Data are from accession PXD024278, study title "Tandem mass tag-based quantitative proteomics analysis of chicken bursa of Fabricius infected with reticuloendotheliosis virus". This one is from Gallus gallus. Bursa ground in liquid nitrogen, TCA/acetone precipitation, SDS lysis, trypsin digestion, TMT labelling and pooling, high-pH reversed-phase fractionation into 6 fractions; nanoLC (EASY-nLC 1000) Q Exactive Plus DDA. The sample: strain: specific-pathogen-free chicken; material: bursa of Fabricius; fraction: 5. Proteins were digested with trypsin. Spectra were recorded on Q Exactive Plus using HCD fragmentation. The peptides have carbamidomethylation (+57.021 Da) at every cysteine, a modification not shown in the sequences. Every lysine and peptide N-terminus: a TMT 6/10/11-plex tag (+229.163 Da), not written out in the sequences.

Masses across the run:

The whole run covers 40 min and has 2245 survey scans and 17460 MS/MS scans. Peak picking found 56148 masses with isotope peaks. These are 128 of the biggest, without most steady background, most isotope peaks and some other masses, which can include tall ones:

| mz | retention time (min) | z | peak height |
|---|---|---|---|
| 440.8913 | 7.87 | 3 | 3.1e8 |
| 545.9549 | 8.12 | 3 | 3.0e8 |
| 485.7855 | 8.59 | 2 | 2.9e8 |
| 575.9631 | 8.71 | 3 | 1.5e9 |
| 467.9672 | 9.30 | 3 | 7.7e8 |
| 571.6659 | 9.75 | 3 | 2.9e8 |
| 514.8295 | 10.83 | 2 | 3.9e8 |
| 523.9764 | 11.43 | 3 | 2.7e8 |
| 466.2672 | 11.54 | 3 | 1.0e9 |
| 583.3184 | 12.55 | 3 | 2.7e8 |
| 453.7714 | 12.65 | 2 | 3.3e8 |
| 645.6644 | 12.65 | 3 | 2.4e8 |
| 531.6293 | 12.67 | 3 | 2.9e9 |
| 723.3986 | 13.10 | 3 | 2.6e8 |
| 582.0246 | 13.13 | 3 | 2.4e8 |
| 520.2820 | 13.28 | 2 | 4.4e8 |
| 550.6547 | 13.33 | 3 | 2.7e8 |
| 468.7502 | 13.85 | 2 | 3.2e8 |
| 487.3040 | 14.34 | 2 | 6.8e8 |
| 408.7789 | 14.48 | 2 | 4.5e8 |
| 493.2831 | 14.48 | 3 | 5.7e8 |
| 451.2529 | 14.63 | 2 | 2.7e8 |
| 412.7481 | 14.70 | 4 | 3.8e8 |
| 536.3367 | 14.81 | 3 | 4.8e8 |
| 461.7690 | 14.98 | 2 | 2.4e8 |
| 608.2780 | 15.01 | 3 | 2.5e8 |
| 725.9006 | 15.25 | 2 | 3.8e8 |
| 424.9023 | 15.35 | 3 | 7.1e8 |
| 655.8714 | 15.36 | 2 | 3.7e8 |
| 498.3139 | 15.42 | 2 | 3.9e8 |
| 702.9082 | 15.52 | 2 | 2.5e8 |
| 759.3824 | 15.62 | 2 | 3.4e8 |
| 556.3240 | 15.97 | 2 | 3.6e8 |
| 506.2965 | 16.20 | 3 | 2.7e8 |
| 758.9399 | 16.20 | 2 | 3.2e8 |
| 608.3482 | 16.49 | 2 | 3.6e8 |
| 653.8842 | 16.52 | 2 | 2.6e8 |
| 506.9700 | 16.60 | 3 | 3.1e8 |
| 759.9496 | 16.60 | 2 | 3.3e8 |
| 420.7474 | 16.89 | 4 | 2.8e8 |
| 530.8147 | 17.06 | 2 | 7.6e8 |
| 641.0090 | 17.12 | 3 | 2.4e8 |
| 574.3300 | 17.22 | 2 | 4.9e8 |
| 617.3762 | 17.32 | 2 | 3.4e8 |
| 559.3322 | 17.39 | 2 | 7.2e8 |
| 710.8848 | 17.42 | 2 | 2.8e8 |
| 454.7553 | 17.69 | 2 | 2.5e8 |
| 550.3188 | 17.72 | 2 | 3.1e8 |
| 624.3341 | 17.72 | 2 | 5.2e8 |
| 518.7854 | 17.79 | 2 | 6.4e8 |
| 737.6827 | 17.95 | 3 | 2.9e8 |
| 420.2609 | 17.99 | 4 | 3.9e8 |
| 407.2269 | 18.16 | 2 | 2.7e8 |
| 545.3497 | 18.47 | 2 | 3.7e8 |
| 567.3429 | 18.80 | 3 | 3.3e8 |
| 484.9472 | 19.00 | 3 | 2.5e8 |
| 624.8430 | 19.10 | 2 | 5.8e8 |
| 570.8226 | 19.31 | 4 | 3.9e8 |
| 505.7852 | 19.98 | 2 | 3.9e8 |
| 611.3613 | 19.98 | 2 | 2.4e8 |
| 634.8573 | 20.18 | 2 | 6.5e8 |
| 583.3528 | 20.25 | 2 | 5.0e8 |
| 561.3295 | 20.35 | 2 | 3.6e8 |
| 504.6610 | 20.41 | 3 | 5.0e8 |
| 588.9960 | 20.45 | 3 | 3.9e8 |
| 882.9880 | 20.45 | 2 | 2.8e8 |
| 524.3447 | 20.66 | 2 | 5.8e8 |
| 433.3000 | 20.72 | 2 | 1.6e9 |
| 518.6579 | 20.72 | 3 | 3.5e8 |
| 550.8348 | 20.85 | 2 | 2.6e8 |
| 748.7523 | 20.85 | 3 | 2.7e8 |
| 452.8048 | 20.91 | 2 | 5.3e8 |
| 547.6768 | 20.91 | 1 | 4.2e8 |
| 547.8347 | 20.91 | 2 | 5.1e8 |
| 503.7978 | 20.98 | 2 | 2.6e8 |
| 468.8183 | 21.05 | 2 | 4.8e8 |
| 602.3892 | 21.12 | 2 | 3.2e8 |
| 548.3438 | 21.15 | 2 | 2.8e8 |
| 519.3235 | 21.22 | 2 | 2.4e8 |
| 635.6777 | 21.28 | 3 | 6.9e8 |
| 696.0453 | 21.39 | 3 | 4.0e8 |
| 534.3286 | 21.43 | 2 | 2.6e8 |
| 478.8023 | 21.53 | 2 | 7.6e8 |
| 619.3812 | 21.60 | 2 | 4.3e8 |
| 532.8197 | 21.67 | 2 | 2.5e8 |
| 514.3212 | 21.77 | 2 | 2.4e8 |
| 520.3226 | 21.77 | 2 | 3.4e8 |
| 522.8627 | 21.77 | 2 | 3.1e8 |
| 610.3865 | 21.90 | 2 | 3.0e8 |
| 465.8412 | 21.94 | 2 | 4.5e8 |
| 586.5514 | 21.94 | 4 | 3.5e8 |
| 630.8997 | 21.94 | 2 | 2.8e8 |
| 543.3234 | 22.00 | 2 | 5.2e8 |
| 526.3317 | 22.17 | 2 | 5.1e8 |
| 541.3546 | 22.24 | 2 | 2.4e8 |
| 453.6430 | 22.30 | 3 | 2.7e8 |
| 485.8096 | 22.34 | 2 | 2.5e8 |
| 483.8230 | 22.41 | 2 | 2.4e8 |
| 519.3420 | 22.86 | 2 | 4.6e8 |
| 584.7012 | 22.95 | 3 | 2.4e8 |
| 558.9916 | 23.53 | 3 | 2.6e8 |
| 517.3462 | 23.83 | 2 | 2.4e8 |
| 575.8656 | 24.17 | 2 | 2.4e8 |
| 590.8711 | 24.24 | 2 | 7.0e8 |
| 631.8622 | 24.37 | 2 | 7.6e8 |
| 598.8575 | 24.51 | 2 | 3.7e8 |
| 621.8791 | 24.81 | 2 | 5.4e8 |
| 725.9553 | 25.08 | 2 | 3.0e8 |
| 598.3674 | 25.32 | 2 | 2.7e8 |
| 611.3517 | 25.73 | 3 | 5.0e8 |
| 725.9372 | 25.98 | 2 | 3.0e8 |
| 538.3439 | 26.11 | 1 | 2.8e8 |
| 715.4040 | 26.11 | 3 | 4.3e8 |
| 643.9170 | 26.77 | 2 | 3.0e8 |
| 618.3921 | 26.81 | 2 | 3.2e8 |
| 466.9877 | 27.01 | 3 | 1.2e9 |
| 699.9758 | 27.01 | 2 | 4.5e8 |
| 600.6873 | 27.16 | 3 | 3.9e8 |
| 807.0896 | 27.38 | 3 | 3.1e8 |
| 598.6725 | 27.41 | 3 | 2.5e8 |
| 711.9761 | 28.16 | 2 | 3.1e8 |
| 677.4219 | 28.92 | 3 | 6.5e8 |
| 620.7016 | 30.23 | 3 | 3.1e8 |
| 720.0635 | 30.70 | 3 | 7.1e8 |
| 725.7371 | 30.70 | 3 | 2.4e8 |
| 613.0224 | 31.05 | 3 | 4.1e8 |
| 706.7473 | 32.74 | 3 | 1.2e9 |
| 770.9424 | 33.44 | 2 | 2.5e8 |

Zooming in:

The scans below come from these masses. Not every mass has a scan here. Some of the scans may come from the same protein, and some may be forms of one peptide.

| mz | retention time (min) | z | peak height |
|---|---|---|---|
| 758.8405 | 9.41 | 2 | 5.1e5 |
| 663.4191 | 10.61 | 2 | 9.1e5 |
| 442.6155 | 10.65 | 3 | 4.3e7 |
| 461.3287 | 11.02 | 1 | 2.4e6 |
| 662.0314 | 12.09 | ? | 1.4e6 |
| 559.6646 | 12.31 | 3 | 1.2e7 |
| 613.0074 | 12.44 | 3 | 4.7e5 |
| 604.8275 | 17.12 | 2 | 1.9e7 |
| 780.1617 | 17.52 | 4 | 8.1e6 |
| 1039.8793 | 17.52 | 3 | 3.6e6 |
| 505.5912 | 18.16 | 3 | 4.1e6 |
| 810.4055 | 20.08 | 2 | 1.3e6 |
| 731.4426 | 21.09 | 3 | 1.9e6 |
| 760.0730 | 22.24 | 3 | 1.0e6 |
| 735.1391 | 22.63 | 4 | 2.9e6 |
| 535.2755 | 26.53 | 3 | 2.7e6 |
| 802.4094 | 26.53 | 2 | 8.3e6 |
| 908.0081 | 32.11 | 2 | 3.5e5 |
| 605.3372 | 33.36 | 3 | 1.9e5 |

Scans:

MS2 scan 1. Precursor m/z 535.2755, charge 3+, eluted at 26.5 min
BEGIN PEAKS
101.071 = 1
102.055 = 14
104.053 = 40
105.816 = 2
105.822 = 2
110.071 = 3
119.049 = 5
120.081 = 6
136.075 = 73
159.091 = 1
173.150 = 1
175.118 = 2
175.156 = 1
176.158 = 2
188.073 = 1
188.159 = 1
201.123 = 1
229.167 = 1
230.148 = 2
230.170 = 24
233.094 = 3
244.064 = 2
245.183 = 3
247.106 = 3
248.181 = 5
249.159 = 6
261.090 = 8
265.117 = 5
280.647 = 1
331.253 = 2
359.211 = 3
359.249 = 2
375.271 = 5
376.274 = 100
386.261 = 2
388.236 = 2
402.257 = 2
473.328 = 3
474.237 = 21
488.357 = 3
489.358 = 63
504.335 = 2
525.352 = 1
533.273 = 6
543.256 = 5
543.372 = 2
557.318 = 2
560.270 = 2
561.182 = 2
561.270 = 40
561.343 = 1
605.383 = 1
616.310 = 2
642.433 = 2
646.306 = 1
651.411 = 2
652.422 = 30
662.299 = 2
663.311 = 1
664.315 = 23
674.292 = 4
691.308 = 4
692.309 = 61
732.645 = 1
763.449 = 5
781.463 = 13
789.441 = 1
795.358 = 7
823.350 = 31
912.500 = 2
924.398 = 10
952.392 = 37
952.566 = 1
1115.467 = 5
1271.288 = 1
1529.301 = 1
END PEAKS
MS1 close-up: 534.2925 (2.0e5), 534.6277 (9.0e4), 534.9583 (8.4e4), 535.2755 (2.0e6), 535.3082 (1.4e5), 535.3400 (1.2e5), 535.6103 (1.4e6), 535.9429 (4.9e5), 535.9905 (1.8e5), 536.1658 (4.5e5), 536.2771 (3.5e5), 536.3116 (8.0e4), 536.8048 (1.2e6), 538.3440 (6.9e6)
Plausible peptides:
  EDSMMEYLK (99%)
Ions assigned:
- imm. E, 102.055
- imm. M, 104.053
- imm. Y, 136.075
- cleaved tag, 230.170
- internal-ME-CO, 233.094
- y2^2, 245.183
- internal-ME, 261.090
- b1, 359.211
- y1-NH3, 359.249
- y1, 376.274
- b2, 474.237
- y2, 489.358
- a3, 533.273
- b3-H2O, 543.256
- b3, 561.270
- y3, 652.422
- a4, 664.315
- b4, 692.309
- y4-H2O, 763.449
- y4, 781.463
- a5, 795.358
- b5, 823.350
- y5, 912.500
- a6, 924.398
- b6, 952.392

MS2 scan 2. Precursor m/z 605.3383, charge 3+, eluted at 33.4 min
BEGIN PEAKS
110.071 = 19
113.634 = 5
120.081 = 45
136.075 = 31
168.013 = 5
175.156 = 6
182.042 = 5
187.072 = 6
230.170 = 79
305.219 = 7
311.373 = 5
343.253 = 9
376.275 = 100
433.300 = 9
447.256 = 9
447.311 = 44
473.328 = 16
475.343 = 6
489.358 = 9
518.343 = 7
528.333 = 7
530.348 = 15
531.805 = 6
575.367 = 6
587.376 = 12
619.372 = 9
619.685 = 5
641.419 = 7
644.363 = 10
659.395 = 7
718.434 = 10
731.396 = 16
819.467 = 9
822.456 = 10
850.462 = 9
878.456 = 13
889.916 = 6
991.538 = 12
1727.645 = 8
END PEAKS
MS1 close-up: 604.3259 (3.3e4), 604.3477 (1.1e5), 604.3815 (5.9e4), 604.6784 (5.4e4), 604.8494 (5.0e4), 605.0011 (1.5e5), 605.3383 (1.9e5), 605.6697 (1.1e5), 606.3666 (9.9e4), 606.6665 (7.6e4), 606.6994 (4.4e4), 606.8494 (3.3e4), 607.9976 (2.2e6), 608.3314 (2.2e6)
Plausible peptides:
  IWDSFLYEGPK isolated at M+1 (99%)
Ions assigned:
- imm. F, 120.081
- imm. Y, 136.075
- internal-EG, 187.072
- cleaved tag, 230.170
- b1, 343.253
- y1, 376.275
- y2, 473.328
- y3, 530.348
- b3, 644.363
- y4, 659.395
- b4, 731.396
- y5, 822.456
- a5, 850.462
- b5, 878.456
- b6, 991.538

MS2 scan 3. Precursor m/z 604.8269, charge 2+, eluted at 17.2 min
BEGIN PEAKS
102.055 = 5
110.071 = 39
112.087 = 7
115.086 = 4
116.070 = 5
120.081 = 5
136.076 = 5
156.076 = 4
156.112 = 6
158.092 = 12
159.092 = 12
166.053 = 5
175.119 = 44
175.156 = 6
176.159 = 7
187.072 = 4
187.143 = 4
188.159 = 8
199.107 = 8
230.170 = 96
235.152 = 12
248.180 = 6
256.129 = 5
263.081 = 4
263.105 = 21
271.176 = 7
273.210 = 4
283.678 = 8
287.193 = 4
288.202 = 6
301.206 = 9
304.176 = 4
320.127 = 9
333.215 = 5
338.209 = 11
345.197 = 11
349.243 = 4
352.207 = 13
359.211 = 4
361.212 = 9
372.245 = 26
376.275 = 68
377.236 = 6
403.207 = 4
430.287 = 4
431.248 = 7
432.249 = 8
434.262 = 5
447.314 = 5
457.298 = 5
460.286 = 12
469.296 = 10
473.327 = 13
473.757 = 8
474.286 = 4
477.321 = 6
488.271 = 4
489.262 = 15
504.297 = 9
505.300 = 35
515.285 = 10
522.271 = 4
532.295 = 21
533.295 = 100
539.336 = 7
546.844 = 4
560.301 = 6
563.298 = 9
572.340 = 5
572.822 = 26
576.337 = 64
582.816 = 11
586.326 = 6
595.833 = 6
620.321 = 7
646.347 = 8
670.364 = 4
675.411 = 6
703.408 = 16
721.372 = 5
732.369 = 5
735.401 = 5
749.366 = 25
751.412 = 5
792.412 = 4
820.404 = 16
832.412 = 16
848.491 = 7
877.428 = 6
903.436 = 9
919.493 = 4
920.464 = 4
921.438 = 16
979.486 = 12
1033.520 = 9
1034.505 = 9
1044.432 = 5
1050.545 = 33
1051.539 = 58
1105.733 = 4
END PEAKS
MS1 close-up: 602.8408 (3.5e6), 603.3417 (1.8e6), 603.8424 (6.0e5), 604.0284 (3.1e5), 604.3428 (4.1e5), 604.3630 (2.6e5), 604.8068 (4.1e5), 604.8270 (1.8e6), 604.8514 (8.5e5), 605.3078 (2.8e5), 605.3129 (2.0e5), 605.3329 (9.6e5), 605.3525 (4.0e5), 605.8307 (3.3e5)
Plausible peptides:
  FGEGEATLR (99%)
Ions assigned:
- imm. E, 102.055
- imm. R-NH3, 112.087
- imm. F, 120.081
- y1-NH3, 158.092
- y1, 175.119
- cleaved tag, 230.170
- y2-NH3, 271.176
- y2, 288.202
- a1, 349.243
- b1, 377.236
- b2, 434.262
- y4, 460.286
- b3, 563.298
- b4, 620.321
- y6, 646.347
- a5, 721.372
- b5, 749.366
- b6, 820.404
- y8, 832.412
- b7-H2O, 903.436
- b7, 921.438

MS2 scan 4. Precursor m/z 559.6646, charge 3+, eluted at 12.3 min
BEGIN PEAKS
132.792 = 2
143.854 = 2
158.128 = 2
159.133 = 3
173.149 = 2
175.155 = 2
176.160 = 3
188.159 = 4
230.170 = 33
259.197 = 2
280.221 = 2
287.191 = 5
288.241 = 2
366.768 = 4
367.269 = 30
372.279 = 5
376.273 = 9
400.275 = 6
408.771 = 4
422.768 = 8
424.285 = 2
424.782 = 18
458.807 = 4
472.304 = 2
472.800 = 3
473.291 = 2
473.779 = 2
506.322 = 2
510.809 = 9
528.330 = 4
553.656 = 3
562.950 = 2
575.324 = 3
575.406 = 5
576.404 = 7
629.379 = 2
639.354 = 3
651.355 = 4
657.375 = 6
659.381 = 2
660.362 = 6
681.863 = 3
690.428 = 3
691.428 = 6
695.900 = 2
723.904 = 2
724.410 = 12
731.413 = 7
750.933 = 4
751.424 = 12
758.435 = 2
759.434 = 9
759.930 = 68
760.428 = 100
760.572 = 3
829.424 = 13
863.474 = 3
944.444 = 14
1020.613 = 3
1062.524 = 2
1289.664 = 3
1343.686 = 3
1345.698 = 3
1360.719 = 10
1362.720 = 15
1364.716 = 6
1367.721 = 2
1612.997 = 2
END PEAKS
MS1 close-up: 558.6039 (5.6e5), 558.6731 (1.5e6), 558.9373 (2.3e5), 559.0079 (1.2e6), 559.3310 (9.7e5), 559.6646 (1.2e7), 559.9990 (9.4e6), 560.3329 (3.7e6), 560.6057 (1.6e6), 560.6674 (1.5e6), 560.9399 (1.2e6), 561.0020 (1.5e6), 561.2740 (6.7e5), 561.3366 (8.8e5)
Plausible peptides:
  GLQEGDDKK (99%)
Ions assigned:
- cleaved tag, 230.170
- a1, 259.197
- b1, 287.191
- y2^2, 367.269
- a2, 372.279
- y1, 376.273
- b2, 400.275
- y3^2, 424.782
- y4-H2O^2, 473.291
- y4-NH3^2, 473.779
- y5^2, 510.809
- b3, 528.330
- prec-H2O^3, 553.656
- y6^2, 575.324
- a4, 629.379
- y7^2, 639.354
- b8^2, 651.355
- b4, 657.375
- y8^2, 695.900
- b6, 829.424
- b7, 944.444
- y5, 1020.613

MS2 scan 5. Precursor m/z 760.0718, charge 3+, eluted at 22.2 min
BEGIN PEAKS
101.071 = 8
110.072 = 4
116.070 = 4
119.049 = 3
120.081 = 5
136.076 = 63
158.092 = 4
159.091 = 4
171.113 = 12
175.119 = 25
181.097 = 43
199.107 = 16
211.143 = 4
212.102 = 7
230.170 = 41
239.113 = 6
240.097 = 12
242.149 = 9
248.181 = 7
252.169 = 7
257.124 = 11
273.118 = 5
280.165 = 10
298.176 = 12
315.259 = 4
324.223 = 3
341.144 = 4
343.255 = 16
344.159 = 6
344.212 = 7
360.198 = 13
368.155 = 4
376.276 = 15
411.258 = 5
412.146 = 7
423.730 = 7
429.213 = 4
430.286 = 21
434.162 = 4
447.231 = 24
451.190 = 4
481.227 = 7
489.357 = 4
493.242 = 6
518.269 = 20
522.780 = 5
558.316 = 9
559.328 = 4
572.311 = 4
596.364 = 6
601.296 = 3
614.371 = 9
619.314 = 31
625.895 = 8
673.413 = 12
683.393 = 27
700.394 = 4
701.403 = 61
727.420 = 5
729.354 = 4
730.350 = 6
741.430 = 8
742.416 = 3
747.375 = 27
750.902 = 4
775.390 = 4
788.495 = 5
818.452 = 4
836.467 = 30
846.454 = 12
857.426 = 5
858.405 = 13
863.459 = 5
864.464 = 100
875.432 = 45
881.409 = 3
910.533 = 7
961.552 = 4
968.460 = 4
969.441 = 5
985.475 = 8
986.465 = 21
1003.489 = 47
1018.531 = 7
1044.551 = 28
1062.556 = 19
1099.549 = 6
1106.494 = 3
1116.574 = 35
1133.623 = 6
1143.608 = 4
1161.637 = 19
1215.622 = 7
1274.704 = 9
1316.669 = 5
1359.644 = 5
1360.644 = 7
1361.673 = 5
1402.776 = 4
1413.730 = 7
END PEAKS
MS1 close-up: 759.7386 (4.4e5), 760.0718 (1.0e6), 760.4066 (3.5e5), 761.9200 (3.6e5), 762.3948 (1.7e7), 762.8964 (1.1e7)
Plausible peptides:
  LSPSSYPTVIQQQTASGQR isolated at M+1 (99%)
Ions assigned:
- imm. Q, 101.071
- imm. Y, 136.076
- y1-NH3, 158.092
- internal-PT-CO, 171.113
- y1, 175.119
- internal-PT-H2O, 181.097
- internal-PT, 199.107
- cleaved tag, 230.170
- internal-IQ, 242.149
- internal-QQ, 257.124
- internal-SGQ, 273.118
- internal-PTV-H2O, 280.165
- internal-PTV, 298.176
- a1, 315.259
- b1, 343.255
- internal-ASGQ, 344.159
- y3, 360.198
- internal-PTVI, 411.258
- b2, 430.286
- y4, 447.231
- y9-H2O^2, 493.242
- y5, 518.269
- b4-H2O, 596.364
- b4, 614.371
- y6, 619.314
- b5-H2O, 683.393
- b5, 701.403
- y7-H2O, 729.354
- y7-NH3, 730.350
- y7, 747.375
- a6, 836.467
- b6-H2O, 846.454
- y8-H2O, 857.426
- y8-NH3, 858.405
- b6, 864.464
- y8, 875.432
- y9-H2O, 985.475
- y9-NH3, 986.465
- y9, 1003.489
- b8-H2O, 1044.551
- b8, 1062.556
- y10-NH3, 1099.549
- y10, 1116.574
- b9, 1161.637
- b10, 1274.704
- b11, 1402.776
- y13, 1413.730

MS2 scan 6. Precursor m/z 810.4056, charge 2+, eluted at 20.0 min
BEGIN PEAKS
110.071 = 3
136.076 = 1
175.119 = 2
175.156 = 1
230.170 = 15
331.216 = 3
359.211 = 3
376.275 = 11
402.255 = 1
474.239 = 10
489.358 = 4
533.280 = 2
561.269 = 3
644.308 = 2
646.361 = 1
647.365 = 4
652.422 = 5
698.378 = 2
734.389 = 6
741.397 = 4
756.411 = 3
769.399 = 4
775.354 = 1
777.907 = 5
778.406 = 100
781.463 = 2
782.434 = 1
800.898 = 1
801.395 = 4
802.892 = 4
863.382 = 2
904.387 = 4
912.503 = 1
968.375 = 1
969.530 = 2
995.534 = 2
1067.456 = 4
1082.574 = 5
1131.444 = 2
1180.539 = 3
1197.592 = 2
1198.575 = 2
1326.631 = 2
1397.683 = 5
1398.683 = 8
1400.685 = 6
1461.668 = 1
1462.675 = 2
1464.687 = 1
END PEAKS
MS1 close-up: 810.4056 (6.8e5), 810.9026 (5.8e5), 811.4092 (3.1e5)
Against scan 1, the neutral mass is about 15.99 Da heavier. Shared peaks include that scan's b1, b2, b3, y1, y2, y3, y4 and y5.
Plausible peptides:
  EDSM[Oxidation]MEYLK (95%)
Ions assigned:
- imm. Y, 136.076
- cleaved tag, 230.170
- a1, 331.216
- b1, 359.211
- y1, 376.275
- b2, 474.239
- y2, 489.358
- a3, 533.280
- b3, 561.269
- b4-CH4SO, 644.308
- y3, 652.422
- prec-CH4SO^2, 778.406
- y4, 781.463
- prec-H2O^2, 801.395
- b6-CH4SO, 904.387
- y5, 912.503
- y6-CH4SO, 995.534
- b7-CH4SO, 1067.456
- y7-CH4SO, 1082.574
- b7, 1131.444
- b8-CH4SO, 1180.539
- y8-CH4SO, 1197.592

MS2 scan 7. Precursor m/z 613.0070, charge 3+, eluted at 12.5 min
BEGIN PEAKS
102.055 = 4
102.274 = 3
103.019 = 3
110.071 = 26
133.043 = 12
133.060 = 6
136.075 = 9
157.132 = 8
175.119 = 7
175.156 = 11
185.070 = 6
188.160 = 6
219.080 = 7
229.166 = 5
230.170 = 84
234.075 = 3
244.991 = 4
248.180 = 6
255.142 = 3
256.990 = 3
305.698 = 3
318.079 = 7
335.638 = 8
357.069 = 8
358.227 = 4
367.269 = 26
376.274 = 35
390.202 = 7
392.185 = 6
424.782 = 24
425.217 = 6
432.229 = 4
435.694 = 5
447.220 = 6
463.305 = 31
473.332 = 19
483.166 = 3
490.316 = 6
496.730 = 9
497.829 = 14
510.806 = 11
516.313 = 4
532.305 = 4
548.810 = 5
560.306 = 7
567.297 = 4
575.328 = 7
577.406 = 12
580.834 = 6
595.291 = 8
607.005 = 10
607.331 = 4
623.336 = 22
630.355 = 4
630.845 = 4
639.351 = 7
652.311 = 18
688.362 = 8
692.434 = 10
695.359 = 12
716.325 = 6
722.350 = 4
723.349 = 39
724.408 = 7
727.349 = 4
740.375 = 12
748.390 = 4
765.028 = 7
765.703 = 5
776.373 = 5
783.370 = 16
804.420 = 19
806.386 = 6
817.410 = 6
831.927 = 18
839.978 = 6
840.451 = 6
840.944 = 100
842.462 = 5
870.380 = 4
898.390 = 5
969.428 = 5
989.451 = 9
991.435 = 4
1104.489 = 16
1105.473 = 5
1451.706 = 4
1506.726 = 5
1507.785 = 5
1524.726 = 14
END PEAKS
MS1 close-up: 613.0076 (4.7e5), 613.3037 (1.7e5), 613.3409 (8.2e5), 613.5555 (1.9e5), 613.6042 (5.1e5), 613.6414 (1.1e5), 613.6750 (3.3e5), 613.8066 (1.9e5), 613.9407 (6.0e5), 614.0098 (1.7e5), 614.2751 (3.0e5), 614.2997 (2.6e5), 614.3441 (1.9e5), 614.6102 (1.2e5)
Against scan 4, the neutral mass is about 160.03 Da heavier. Shared peaks include scan 4's y1, y2^2, y3^2, y5^2, y6^2 and y7^2. Shifted by that mass: scan 4's b1 to 447.220 (b2 here), b2 to 560.306 (b3 here), b3 to 688.362 (b4 here), b4 to 817.410 (b5 here), b6 to 989.451 (b7 here).
Plausible peptides:
  CGLQEGDDKK (99%)
Ions assigned:
- imm. E, 102.055
- imm. C(cam), 133.043
- cleaved tag, 230.170
- y2^2, 367.269
- y1, 376.274
- b1, 390.202
- y3^2, 424.782
- b2, 447.220
- y5^2, 510.806
- a3, 532.305
- b3, 560.306
- y6^2, 575.328
- prec-H2O^3, 607.005
- prec-NH3^3, 607.331
- y7-H2O^2, 630.355
- y7-NH3^2, 630.845
- y7^2, 639.351
- b4, 688.362
- y9^2, 724.408
- b5, 817.410
- b7, 989.451
- b8, 1104.489
Likely interfering peptide: DSYGAM[Oxidation]ADCCSK, 3+, precursor 613.61. Ions: b2 432.229, y2 463.305, b3 595.291, y3 623.336, b4 652.311, b5 723.349, y4 783.370, b6 870.380, y5 898.390, y6 969.428

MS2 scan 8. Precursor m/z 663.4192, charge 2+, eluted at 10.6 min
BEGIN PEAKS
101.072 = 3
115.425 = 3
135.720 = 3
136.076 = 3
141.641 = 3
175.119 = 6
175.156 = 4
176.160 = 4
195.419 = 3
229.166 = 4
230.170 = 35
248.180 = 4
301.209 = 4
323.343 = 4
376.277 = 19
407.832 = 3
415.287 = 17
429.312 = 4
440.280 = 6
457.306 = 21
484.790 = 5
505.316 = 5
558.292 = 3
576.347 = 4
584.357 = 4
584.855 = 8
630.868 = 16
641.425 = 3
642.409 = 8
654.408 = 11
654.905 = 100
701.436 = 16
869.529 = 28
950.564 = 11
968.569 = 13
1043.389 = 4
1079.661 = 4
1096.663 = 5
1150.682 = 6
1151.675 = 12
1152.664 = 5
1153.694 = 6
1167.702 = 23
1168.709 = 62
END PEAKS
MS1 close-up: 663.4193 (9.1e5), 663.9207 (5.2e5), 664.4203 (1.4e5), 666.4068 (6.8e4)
Plausible peptides:
  ARPAPVEK (95%)
Ions assigned:
- cleaved tag, 230.170
- b1, 301.209
- y1, 376.277
- a2, 429.312
- b2-NH3, 440.280
- b2, 457.306
- y2, 505.316
- prec-H2O^2, 654.408
- prec-NH3^2, 654.905
- y4, 701.436
- y6, 869.529
- b7, 950.564

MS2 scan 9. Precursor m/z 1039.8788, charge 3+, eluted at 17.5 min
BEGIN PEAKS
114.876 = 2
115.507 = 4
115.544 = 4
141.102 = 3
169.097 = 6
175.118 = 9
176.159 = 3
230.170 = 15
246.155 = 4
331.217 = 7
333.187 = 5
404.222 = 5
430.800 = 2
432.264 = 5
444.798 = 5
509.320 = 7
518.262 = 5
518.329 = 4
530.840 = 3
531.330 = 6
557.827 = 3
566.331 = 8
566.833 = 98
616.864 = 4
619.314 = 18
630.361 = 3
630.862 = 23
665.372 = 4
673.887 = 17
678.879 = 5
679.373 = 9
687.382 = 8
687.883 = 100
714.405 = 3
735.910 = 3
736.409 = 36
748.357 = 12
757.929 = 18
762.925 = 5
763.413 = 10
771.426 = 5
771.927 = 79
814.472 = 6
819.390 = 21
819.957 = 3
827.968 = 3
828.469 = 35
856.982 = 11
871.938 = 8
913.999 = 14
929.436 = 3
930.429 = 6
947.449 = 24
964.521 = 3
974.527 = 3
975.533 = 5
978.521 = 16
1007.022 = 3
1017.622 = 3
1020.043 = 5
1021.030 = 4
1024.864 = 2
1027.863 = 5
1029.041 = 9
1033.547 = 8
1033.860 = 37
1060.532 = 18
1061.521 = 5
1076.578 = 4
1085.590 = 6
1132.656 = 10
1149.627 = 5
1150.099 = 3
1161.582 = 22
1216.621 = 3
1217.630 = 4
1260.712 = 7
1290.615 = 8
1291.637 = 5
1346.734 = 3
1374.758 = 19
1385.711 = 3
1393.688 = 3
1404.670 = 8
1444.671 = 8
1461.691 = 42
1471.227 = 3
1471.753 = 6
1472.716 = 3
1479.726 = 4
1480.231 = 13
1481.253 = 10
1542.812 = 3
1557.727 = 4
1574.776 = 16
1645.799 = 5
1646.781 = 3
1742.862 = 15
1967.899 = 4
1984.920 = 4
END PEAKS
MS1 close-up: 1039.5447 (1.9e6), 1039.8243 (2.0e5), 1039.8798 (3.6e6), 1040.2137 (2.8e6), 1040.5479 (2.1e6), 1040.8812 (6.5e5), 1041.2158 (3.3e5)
Plausible peptides:
  TTVKEDQNPALGNETLQAETNASAR isolated at M+1 (99%)
Ions assigned:
- internal-PA-CO, 141.102
- internal-PA, 169.097
- y1, 175.118
- cleaved tag, 230.170
- y2, 246.155
- b1, 331.217
- y3, 333.187
- y4, 404.222
- b2, 432.264
- b4^2, 444.798
- b5^2, 509.320
- y5, 518.262
- b3, 531.330
- b6-H2O^2, 557.827
- b6^2, 566.833
- y6, 619.314
- b7^2, 630.862
- b8-H2O^2, 678.879
- b8-NH3^2, 679.373
- b8^2, 687.883
- b9^2, 736.409
- y7, 748.357
- b10-H2O^2, 762.925
- b10-NH3^2, 763.413
- b10^2, 771.927
- y8, 819.390
- b11-NH3^2, 819.957
- b11^2, 828.469
- b12^2, 856.982
- y17^2, 871.938
- b13^2, 913.999
- y9-H2O, 929.436
- y9-NH3, 930.429
- y9, 947.449
- b14^2, 978.521
- b5, 1017.622
- b15-H2O^2, 1020.043
- b15^2, 1029.041
- prec-H2O^3, 1033.547
- prec-NH3^3, 1033.860
- y10, 1060.532
- b16-H2O^2, 1076.578
- b16^2, 1085.590
- b6, 1132.656
- b17^2, 1149.627
- y11, 1161.582
- b7, 1260.712
- y12, 1290.615
- b8, 1374.758
- y24^2, 1393.688
- y13, 1404.670
- y14-NH3, 1444.671
- y14, 1461.691
- b24^2, 1471.753
- y15-NH3, 1557.727
- y15, 1574.776
- y16, 1645.799
- y17, 1742.862

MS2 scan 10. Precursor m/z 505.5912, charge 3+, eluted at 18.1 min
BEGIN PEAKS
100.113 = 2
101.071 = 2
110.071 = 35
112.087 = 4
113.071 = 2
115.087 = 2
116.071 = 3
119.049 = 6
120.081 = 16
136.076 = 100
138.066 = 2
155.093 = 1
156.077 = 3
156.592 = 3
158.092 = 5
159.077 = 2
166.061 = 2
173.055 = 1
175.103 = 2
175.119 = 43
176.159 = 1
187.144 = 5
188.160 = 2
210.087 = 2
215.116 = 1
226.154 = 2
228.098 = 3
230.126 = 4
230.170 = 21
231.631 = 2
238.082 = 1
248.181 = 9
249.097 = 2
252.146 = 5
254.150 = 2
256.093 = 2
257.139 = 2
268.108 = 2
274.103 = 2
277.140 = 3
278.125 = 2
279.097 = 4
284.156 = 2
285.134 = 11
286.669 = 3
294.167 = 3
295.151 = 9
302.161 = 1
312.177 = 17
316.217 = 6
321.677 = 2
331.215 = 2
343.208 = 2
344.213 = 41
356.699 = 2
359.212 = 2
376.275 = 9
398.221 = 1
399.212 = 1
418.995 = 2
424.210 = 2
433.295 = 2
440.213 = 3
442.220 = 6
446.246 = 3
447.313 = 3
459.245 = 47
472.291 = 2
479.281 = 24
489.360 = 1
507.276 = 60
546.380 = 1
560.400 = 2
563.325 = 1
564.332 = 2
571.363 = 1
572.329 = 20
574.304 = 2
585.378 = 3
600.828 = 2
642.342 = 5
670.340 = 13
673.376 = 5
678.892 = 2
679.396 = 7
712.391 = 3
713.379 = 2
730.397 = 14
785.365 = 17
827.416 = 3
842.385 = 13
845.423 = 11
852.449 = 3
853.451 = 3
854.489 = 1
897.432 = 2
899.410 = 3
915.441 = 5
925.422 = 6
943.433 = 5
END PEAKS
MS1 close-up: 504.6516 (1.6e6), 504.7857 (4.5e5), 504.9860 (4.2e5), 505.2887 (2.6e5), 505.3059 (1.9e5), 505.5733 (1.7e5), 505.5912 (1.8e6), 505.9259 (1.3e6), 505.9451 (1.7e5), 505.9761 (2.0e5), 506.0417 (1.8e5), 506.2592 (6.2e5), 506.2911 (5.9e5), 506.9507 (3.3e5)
Plausible peptides:
  NYYDGTIFHR (99%)
Ions assigned:
- imm. H, 110.071
- imm. R-NH3, 112.087
- imm. F, 120.081
- imm. Y, 136.076
- y2^2, 156.592
- y1-NH3, 158.092
- internal-GT, 159.077
- internal-DG, 173.055
- y1, 175.119
- y3^2, 230.126
- cleaved tag, 230.170
- internal-DGT-H2O, 256.093
- internal-FH-CO, 257.139
- internal-DGT, 274.103
- internal-YD, 279.097
- internal-FH, 285.134
- y4^2, 286.669
- y2-H2O, 294.167
- y2-NH3, 295.151
- y2, 312.177
- a1, 316.217
- b1, 344.213
- y6-H2O^2, 356.699
- y3-NH3, 442.220
- y3, 459.245
- a2, 479.281
- b2, 507.276
- y4, 572.329
- a3, 642.342
- b3, 670.340
- y5, 673.376
- y6-H2O, 712.391
- y6-NH3, 713.379
- y6, 730.397
- b4, 785.365
- y7-H2O, 827.416
- b5, 842.385
- y7, 845.423
- a6, 915.441
- b6-H2O, 925.422
- b6, 943.433

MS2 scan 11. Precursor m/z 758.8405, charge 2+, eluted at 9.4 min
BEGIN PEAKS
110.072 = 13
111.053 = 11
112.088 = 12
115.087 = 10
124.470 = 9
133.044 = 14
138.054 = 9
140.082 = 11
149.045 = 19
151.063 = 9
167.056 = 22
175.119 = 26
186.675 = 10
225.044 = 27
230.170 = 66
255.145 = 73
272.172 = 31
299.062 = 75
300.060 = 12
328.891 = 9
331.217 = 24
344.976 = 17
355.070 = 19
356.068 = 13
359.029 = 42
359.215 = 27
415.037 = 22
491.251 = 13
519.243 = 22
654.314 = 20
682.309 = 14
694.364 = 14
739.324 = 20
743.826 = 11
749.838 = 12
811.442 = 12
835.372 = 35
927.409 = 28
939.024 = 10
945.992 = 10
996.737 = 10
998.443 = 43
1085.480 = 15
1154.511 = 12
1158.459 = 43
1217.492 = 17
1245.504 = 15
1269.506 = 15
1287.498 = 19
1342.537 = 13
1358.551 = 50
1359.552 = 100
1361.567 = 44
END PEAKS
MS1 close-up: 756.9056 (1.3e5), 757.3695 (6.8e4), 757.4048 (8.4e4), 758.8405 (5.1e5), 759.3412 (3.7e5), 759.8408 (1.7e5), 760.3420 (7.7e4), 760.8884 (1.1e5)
Plausible peptides:
  ECYGSTASCPR (99%)
Ions assigned:
- imm. R-NH3, 112.088
- imm. C(cam), 133.044
- y1, 175.119
- cleaved tag, 230.170
- y2-NH3, 255.145
- y2, 272.172
- a1, 331.217
- b1, 359.215
- a2, 491.251
- b2, 519.243
- a3, 654.314
- b3, 682.309
- b4, 739.324
- prec-H2O^2, 749.838
- y8, 835.372
- b6, 927.409
- b7, 998.443
- b8, 1085.480
- y10, 1158.459
- b9, 1245.504
- b10, 1342.537

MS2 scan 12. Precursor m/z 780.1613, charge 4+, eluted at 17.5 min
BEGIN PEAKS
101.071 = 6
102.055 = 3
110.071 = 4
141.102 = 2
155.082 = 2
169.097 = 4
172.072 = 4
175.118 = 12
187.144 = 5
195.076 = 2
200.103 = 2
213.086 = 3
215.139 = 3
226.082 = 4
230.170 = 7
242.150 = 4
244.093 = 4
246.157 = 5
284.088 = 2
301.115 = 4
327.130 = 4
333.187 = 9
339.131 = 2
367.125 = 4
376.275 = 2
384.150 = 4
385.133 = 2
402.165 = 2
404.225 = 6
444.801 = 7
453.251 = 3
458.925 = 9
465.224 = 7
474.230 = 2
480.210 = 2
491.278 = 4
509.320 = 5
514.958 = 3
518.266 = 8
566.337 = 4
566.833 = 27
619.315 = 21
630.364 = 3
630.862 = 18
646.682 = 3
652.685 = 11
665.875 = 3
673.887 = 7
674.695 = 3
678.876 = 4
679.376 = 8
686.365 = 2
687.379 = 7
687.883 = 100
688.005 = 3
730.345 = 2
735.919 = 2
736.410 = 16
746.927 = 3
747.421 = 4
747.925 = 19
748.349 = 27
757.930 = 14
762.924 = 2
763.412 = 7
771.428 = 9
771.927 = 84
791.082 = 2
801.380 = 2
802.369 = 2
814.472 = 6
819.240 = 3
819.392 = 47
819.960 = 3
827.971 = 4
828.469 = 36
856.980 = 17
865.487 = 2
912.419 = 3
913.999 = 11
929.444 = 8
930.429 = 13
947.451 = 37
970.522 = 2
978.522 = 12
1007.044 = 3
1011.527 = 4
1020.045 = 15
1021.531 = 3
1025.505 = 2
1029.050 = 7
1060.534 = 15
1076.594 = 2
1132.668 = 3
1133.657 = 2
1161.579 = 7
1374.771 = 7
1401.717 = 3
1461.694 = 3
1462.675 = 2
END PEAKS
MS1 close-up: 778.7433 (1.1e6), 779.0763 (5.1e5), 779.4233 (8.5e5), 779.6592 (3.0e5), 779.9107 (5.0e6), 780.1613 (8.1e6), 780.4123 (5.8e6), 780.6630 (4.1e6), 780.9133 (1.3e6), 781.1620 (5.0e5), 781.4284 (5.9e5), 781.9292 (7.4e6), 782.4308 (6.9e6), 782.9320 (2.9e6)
Plausible peptides:
  TTVKEDQNPALGNETLQAETNASAR isolated at M+1 (99%)
Ions assigned:
- imm. Q, 101.071
- imm. E, 102.055
- internal-PA-CO, 141.102
- internal-PA, 169.097
- internal-GN, 172.072
- y1, 175.118
- internal-TL-CO, 187.144
- internal-QA, 200.103
- internal-TL, 215.139
- cleaved tag, 230.170
- internal-LQ, 242.150
- internal-DQ, 244.093
- y2, 246.157
- internal-GNE, 301.115
- y3, 333.187
- y4, 404.225
- b4^2, 444.801
- y9-H2O^2, 465.224
- y9^2, 474.230
- b5^2, 509.320
- y5, 518.266
- b6^2, 566.833
- y6, 619.315
- b7^2, 630.862
- b8-H2O^2, 678.876
- b8-NH3^2, 679.376
- b8^2, 687.883
- y7-H2O, 730.345
- b9^2, 736.410
- b10-H2O^2, 762.924
- b10-NH3^2, 763.412
- b10^2, 771.927
- y8-H2O, 801.380
- y8-NH3, 802.369
- y8, 819.392
- b11-NH3^2, 819.960
- b11^2, 828.469
- b12^2, 856.980
- b13^2, 913.999
- y9-H2O, 929.444
- y9-NH3, 930.429
- y9, 947.451
- b14^2, 978.522
- b15-H2O^2, 1020.045
- b15^2, 1029.050
- y10, 1060.534
- b6, 1132.668
- y11, 1161.579
- b8, 1374.771
- y14, 1461.694

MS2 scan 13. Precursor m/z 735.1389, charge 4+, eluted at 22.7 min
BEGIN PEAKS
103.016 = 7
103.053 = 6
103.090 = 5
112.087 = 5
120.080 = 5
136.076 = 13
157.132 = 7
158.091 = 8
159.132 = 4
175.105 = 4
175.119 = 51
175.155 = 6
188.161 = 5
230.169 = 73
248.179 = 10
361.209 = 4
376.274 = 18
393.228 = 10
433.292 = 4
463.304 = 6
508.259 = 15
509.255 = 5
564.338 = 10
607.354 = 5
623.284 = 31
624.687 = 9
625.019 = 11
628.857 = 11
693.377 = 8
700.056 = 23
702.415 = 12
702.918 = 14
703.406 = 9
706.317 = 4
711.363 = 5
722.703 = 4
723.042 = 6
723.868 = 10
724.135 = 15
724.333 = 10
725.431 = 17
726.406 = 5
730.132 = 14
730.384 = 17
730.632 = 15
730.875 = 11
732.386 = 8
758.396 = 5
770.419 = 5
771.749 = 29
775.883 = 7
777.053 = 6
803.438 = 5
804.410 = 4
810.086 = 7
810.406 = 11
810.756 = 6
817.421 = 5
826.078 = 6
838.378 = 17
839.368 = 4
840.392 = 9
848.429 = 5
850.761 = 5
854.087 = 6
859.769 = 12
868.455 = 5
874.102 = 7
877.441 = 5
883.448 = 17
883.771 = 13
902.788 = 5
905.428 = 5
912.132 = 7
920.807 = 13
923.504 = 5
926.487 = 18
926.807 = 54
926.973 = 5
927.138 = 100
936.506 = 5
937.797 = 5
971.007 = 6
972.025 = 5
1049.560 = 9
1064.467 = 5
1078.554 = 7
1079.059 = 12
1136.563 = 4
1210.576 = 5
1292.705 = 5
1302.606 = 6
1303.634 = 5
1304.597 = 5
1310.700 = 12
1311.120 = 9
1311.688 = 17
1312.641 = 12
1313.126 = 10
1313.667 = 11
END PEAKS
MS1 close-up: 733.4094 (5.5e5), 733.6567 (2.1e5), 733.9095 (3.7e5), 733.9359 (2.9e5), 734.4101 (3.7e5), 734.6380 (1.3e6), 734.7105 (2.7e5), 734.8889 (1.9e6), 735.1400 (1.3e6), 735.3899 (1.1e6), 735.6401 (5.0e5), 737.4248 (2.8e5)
Plausible peptides:
  YDDTNPEKEEEKYFTAIR isolated at M+2 (99%)
Ions assigned:
- imm. R-NH3, 112.087
- imm. F, 120.080
- imm. Y, 136.076
- y1-NH3, 158.091
- y1, 175.119
- cleaved tag, 230.169
- b1, 393.228
- b2, 508.259
- y7^2, 564.338
- y5, 607.354
- b3, 623.284
- y11^3, 624.687
- y11^3 13C, 625.019
- y8^2, 628.857
- y9^2, 693.377
- y13^3, 700.056
- b4-H2O, 706.317
- b8^2, 711.363
- b12^3, 722.703
- b12^3 13C, 723.042
- b4, 724.333
- prec-H2O^4, 730.132
- prec-NH3^4, 730.384
- prec-NH3^4 13C, 730.632
- y6, 770.419
- y15^3, 771.749
- b9^2, 775.883
- b13^3, 777.053
- y16^3, 810.086
- b14^3, 826.078
- b5, 838.378
- b10^2, 840.392
- y17^3, 848.429
- b15^3, 859.769
- b16^3, 883.448
- y13^2, 1049.560
- b7, 1064.467

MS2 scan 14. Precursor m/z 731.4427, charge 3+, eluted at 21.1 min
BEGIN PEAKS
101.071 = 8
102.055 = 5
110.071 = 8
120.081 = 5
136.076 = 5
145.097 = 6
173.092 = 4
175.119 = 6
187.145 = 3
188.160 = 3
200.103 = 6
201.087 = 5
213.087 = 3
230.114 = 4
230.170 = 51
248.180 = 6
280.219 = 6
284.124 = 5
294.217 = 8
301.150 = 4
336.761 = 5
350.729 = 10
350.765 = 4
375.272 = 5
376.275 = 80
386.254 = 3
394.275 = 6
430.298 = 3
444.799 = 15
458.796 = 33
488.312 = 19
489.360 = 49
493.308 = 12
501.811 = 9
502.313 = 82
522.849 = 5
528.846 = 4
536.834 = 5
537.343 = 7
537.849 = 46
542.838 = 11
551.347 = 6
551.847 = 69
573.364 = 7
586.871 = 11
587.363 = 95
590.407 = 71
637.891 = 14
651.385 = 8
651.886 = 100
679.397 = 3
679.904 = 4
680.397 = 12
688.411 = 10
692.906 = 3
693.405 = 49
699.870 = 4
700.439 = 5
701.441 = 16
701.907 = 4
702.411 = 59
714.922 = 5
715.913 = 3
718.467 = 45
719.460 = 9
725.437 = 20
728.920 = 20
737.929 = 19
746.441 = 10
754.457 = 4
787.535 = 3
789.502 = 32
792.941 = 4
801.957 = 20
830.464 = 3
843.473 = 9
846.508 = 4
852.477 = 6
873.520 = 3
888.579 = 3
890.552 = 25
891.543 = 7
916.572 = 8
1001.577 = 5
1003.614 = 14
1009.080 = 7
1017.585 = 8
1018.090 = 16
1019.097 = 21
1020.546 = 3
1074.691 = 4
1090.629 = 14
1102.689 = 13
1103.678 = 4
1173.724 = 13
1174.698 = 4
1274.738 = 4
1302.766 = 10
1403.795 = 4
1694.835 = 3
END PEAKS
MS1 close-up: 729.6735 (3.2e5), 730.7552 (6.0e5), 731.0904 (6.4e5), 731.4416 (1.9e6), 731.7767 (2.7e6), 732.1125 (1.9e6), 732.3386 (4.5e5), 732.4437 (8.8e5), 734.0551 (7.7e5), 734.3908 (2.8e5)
Plausible peptides:
  KISESVAETAQTIK (99%)
Ions assigned:
- imm. Q, 101.071
- imm. E, 102.055
- internal-TA-CO, 145.097
- internal-TA, 173.092
- internal-AQ, 200.103
- internal-AE, 201.087
- internal-QT, 230.114
- cleaved tag, 230.170
- b1^2, 294.217
- internal-TAQ, 301.150
- y4-H2O^2, 350.729
- y1, 376.275
- y5-H2O^2, 386.254
- b3^2, 394.275
- b4^2, 458.796
- y2, 489.360
- b5-H2O^2, 493.308
- b5^2, 502.313
- b6-H2O^2, 542.838
- b6^2, 551.847
- b7^2, 587.363
- y3, 590.407
- b8^2, 651.886
- b9-H2O^2, 693.405
- y4-NH3, 701.441
- b9^2, 702.411
- y4, 718.467
- prec-H2O^3, 725.437
- b10-H2O^2, 728.920
- b10^2, 737.929
- y5, 789.502
- b11^2, 801.957
- b12-H2O^2, 843.473
- b12^2, 852.477
- y6-NH3, 873.520
- y6, 890.552
- y7-H2O, 1001.577
- b5, 1003.614
- a6, 1074.691
- y8, 1090.629
- b6, 1102.689
- b7, 1173.724
- b8, 1302.766

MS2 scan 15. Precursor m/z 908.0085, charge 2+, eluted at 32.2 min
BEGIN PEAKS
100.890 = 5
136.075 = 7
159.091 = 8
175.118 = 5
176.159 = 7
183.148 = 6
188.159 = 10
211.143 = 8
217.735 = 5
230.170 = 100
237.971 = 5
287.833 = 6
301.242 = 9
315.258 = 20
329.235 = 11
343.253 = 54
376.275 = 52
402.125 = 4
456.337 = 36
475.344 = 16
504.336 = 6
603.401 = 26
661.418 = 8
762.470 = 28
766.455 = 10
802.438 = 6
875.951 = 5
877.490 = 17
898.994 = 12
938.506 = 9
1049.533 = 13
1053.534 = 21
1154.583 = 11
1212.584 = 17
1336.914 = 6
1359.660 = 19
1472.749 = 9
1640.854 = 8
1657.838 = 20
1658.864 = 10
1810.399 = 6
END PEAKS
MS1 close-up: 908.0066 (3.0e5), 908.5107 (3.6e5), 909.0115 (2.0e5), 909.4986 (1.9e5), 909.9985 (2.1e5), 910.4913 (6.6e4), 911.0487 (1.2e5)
Plausible peptides:
  IIFYGDDTWVK (99%)
Ions assigned:
- imm. Y, 136.075
- imm. W, 159.091
- cleaved tag, 230.170
- a1, 315.258
- b1, 343.253
- y1, 376.275
- b2, 456.337
- y2, 475.344
- b3, 603.401
- y3, 661.418
- y4, 762.470
- b4, 766.455
- y5, 877.490
- prec-H2O^2, 898.994
- b6, 938.506
- y7, 1049.533
- b7, 1053.534
- b8, 1154.583
- y8, 1212.584
- y9, 1359.660
- y10, 1472.749

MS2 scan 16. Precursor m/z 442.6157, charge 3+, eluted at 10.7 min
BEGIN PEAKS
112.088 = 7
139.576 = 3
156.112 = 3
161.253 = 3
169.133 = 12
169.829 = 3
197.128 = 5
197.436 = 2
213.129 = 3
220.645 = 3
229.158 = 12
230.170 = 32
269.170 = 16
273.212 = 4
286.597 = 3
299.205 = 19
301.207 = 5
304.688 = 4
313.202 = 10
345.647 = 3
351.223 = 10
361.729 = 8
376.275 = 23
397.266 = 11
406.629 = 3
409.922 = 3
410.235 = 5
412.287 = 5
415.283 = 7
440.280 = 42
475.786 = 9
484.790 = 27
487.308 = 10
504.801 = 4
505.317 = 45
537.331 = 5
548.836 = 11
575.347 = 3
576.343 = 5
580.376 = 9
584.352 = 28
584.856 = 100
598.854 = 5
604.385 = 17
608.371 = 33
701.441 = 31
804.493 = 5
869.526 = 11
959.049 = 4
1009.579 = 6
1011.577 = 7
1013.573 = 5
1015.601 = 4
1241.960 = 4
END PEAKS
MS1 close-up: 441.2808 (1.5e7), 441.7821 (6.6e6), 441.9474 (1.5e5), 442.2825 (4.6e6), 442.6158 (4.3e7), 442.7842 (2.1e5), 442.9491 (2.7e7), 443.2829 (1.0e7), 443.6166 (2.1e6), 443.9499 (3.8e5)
Same neutral mass as scan 8, at another charge and at about the same time. The peaks in common include that scan's b1, y1, y2, y4 and y6.
Plausible peptides:
  ARPAPVEK (99%)
Ions assigned:
- imm. R-NH3, 112.088
- internal-PV-CO, 169.133
- internal-PV, 197.128
- b2-NH3^2, 220.645
- b2^2, 229.158
- cleaved tag, 230.170
- b3-NH3^2, 269.170
- a1, 273.212
- b1, 301.207
- b4-NH3^2, 304.688
- b4^2, 313.202
- y4^2, 351.223
- b5^2, 361.729
- y1, 376.275
- b2-NH3, 440.280
- b7^2, 475.786
- y2-H2O, 487.308
- y7-NH3^2, 504.801
- y2, 505.317
- b3-NH3, 537.331
- y3, 604.385
- b4-NH3, 608.371
- y4, 701.441
- b6-NH3, 804.493
- y6, 869.526

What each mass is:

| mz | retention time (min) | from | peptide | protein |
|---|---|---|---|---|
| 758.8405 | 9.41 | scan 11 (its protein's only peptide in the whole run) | ECYGSTASCPR | Pleckstrin homology domain-containing family M member 1 (A0A8V0ZT76) (rests on one peptide) |
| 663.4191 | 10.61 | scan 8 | ARPAPVEK | Glutamine--tRNA ligase (Q5F3C0) |
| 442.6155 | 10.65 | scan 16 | ARPAPVEK | Glutamine--tRNA ligase (Q5F3C0) |
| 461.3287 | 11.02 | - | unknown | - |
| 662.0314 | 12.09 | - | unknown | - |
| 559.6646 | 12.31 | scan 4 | GLQEGDDKK | MKI67 |
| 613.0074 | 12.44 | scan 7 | CGLQEGDDKK | MKI67 |
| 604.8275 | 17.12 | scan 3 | FGEGEATLR | Glutamine--tRNA ligase (Q5F3C0) |
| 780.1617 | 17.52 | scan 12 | TTVKEDQNPALGNETLQAETNASAR isolated at M+1 | MKI67 |
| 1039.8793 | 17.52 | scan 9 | TTVKEDQNPALGNETLQAETNASAR isolated at M+1 | MKI67 |
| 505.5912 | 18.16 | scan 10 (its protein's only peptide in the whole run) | NYYDGTIFHR | RING-type E3 ubiquitin-protein ligase PPIL2 (Q5ZJH3) (rests on one peptide) |
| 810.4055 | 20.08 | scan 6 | EDSM[Oxidation]MEYLK | RDX |
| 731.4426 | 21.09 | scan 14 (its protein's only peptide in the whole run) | KISESVAETAQTIK | SYAP1 (rests on one peptide) |
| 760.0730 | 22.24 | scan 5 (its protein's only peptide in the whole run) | LSPSSYPTVIQQQTASGQR isolated at M+1 | NFATC2 (rests on one peptide) |
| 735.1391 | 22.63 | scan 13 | YDDTNPEKEEEKYFTAIR isolated at M+2 | Glutamine--tRNA ligase (Q5F3C0) |
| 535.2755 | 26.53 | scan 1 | EDSMMEYLK | RDX |
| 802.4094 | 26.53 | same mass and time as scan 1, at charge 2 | EDSMMEYLK | RDX |
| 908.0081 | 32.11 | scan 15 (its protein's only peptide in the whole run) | IIFYGDDTWVK | PIGG (rests on one peptide) |
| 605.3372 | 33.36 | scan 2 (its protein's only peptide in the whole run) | IWDSFLYEGPK isolated at M+1 | TBC1D2B (rests on one peptide) |

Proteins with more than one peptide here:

- Scans 3, 8, 13 and 16: 3 peptides of Glutamine--tRNA ligase (RCJMB04_22h1, Q5F3C0). These scans cover residues 200-207, 307-324 and 400-408 of its 780 residues.
- Scans 4, 7, 9 and 12: 3 peptides of Marker of proliferation Ki-67 (MKI67, A0A8V0XI12). These scans cover residues 2106-2140 of its 2540 residues.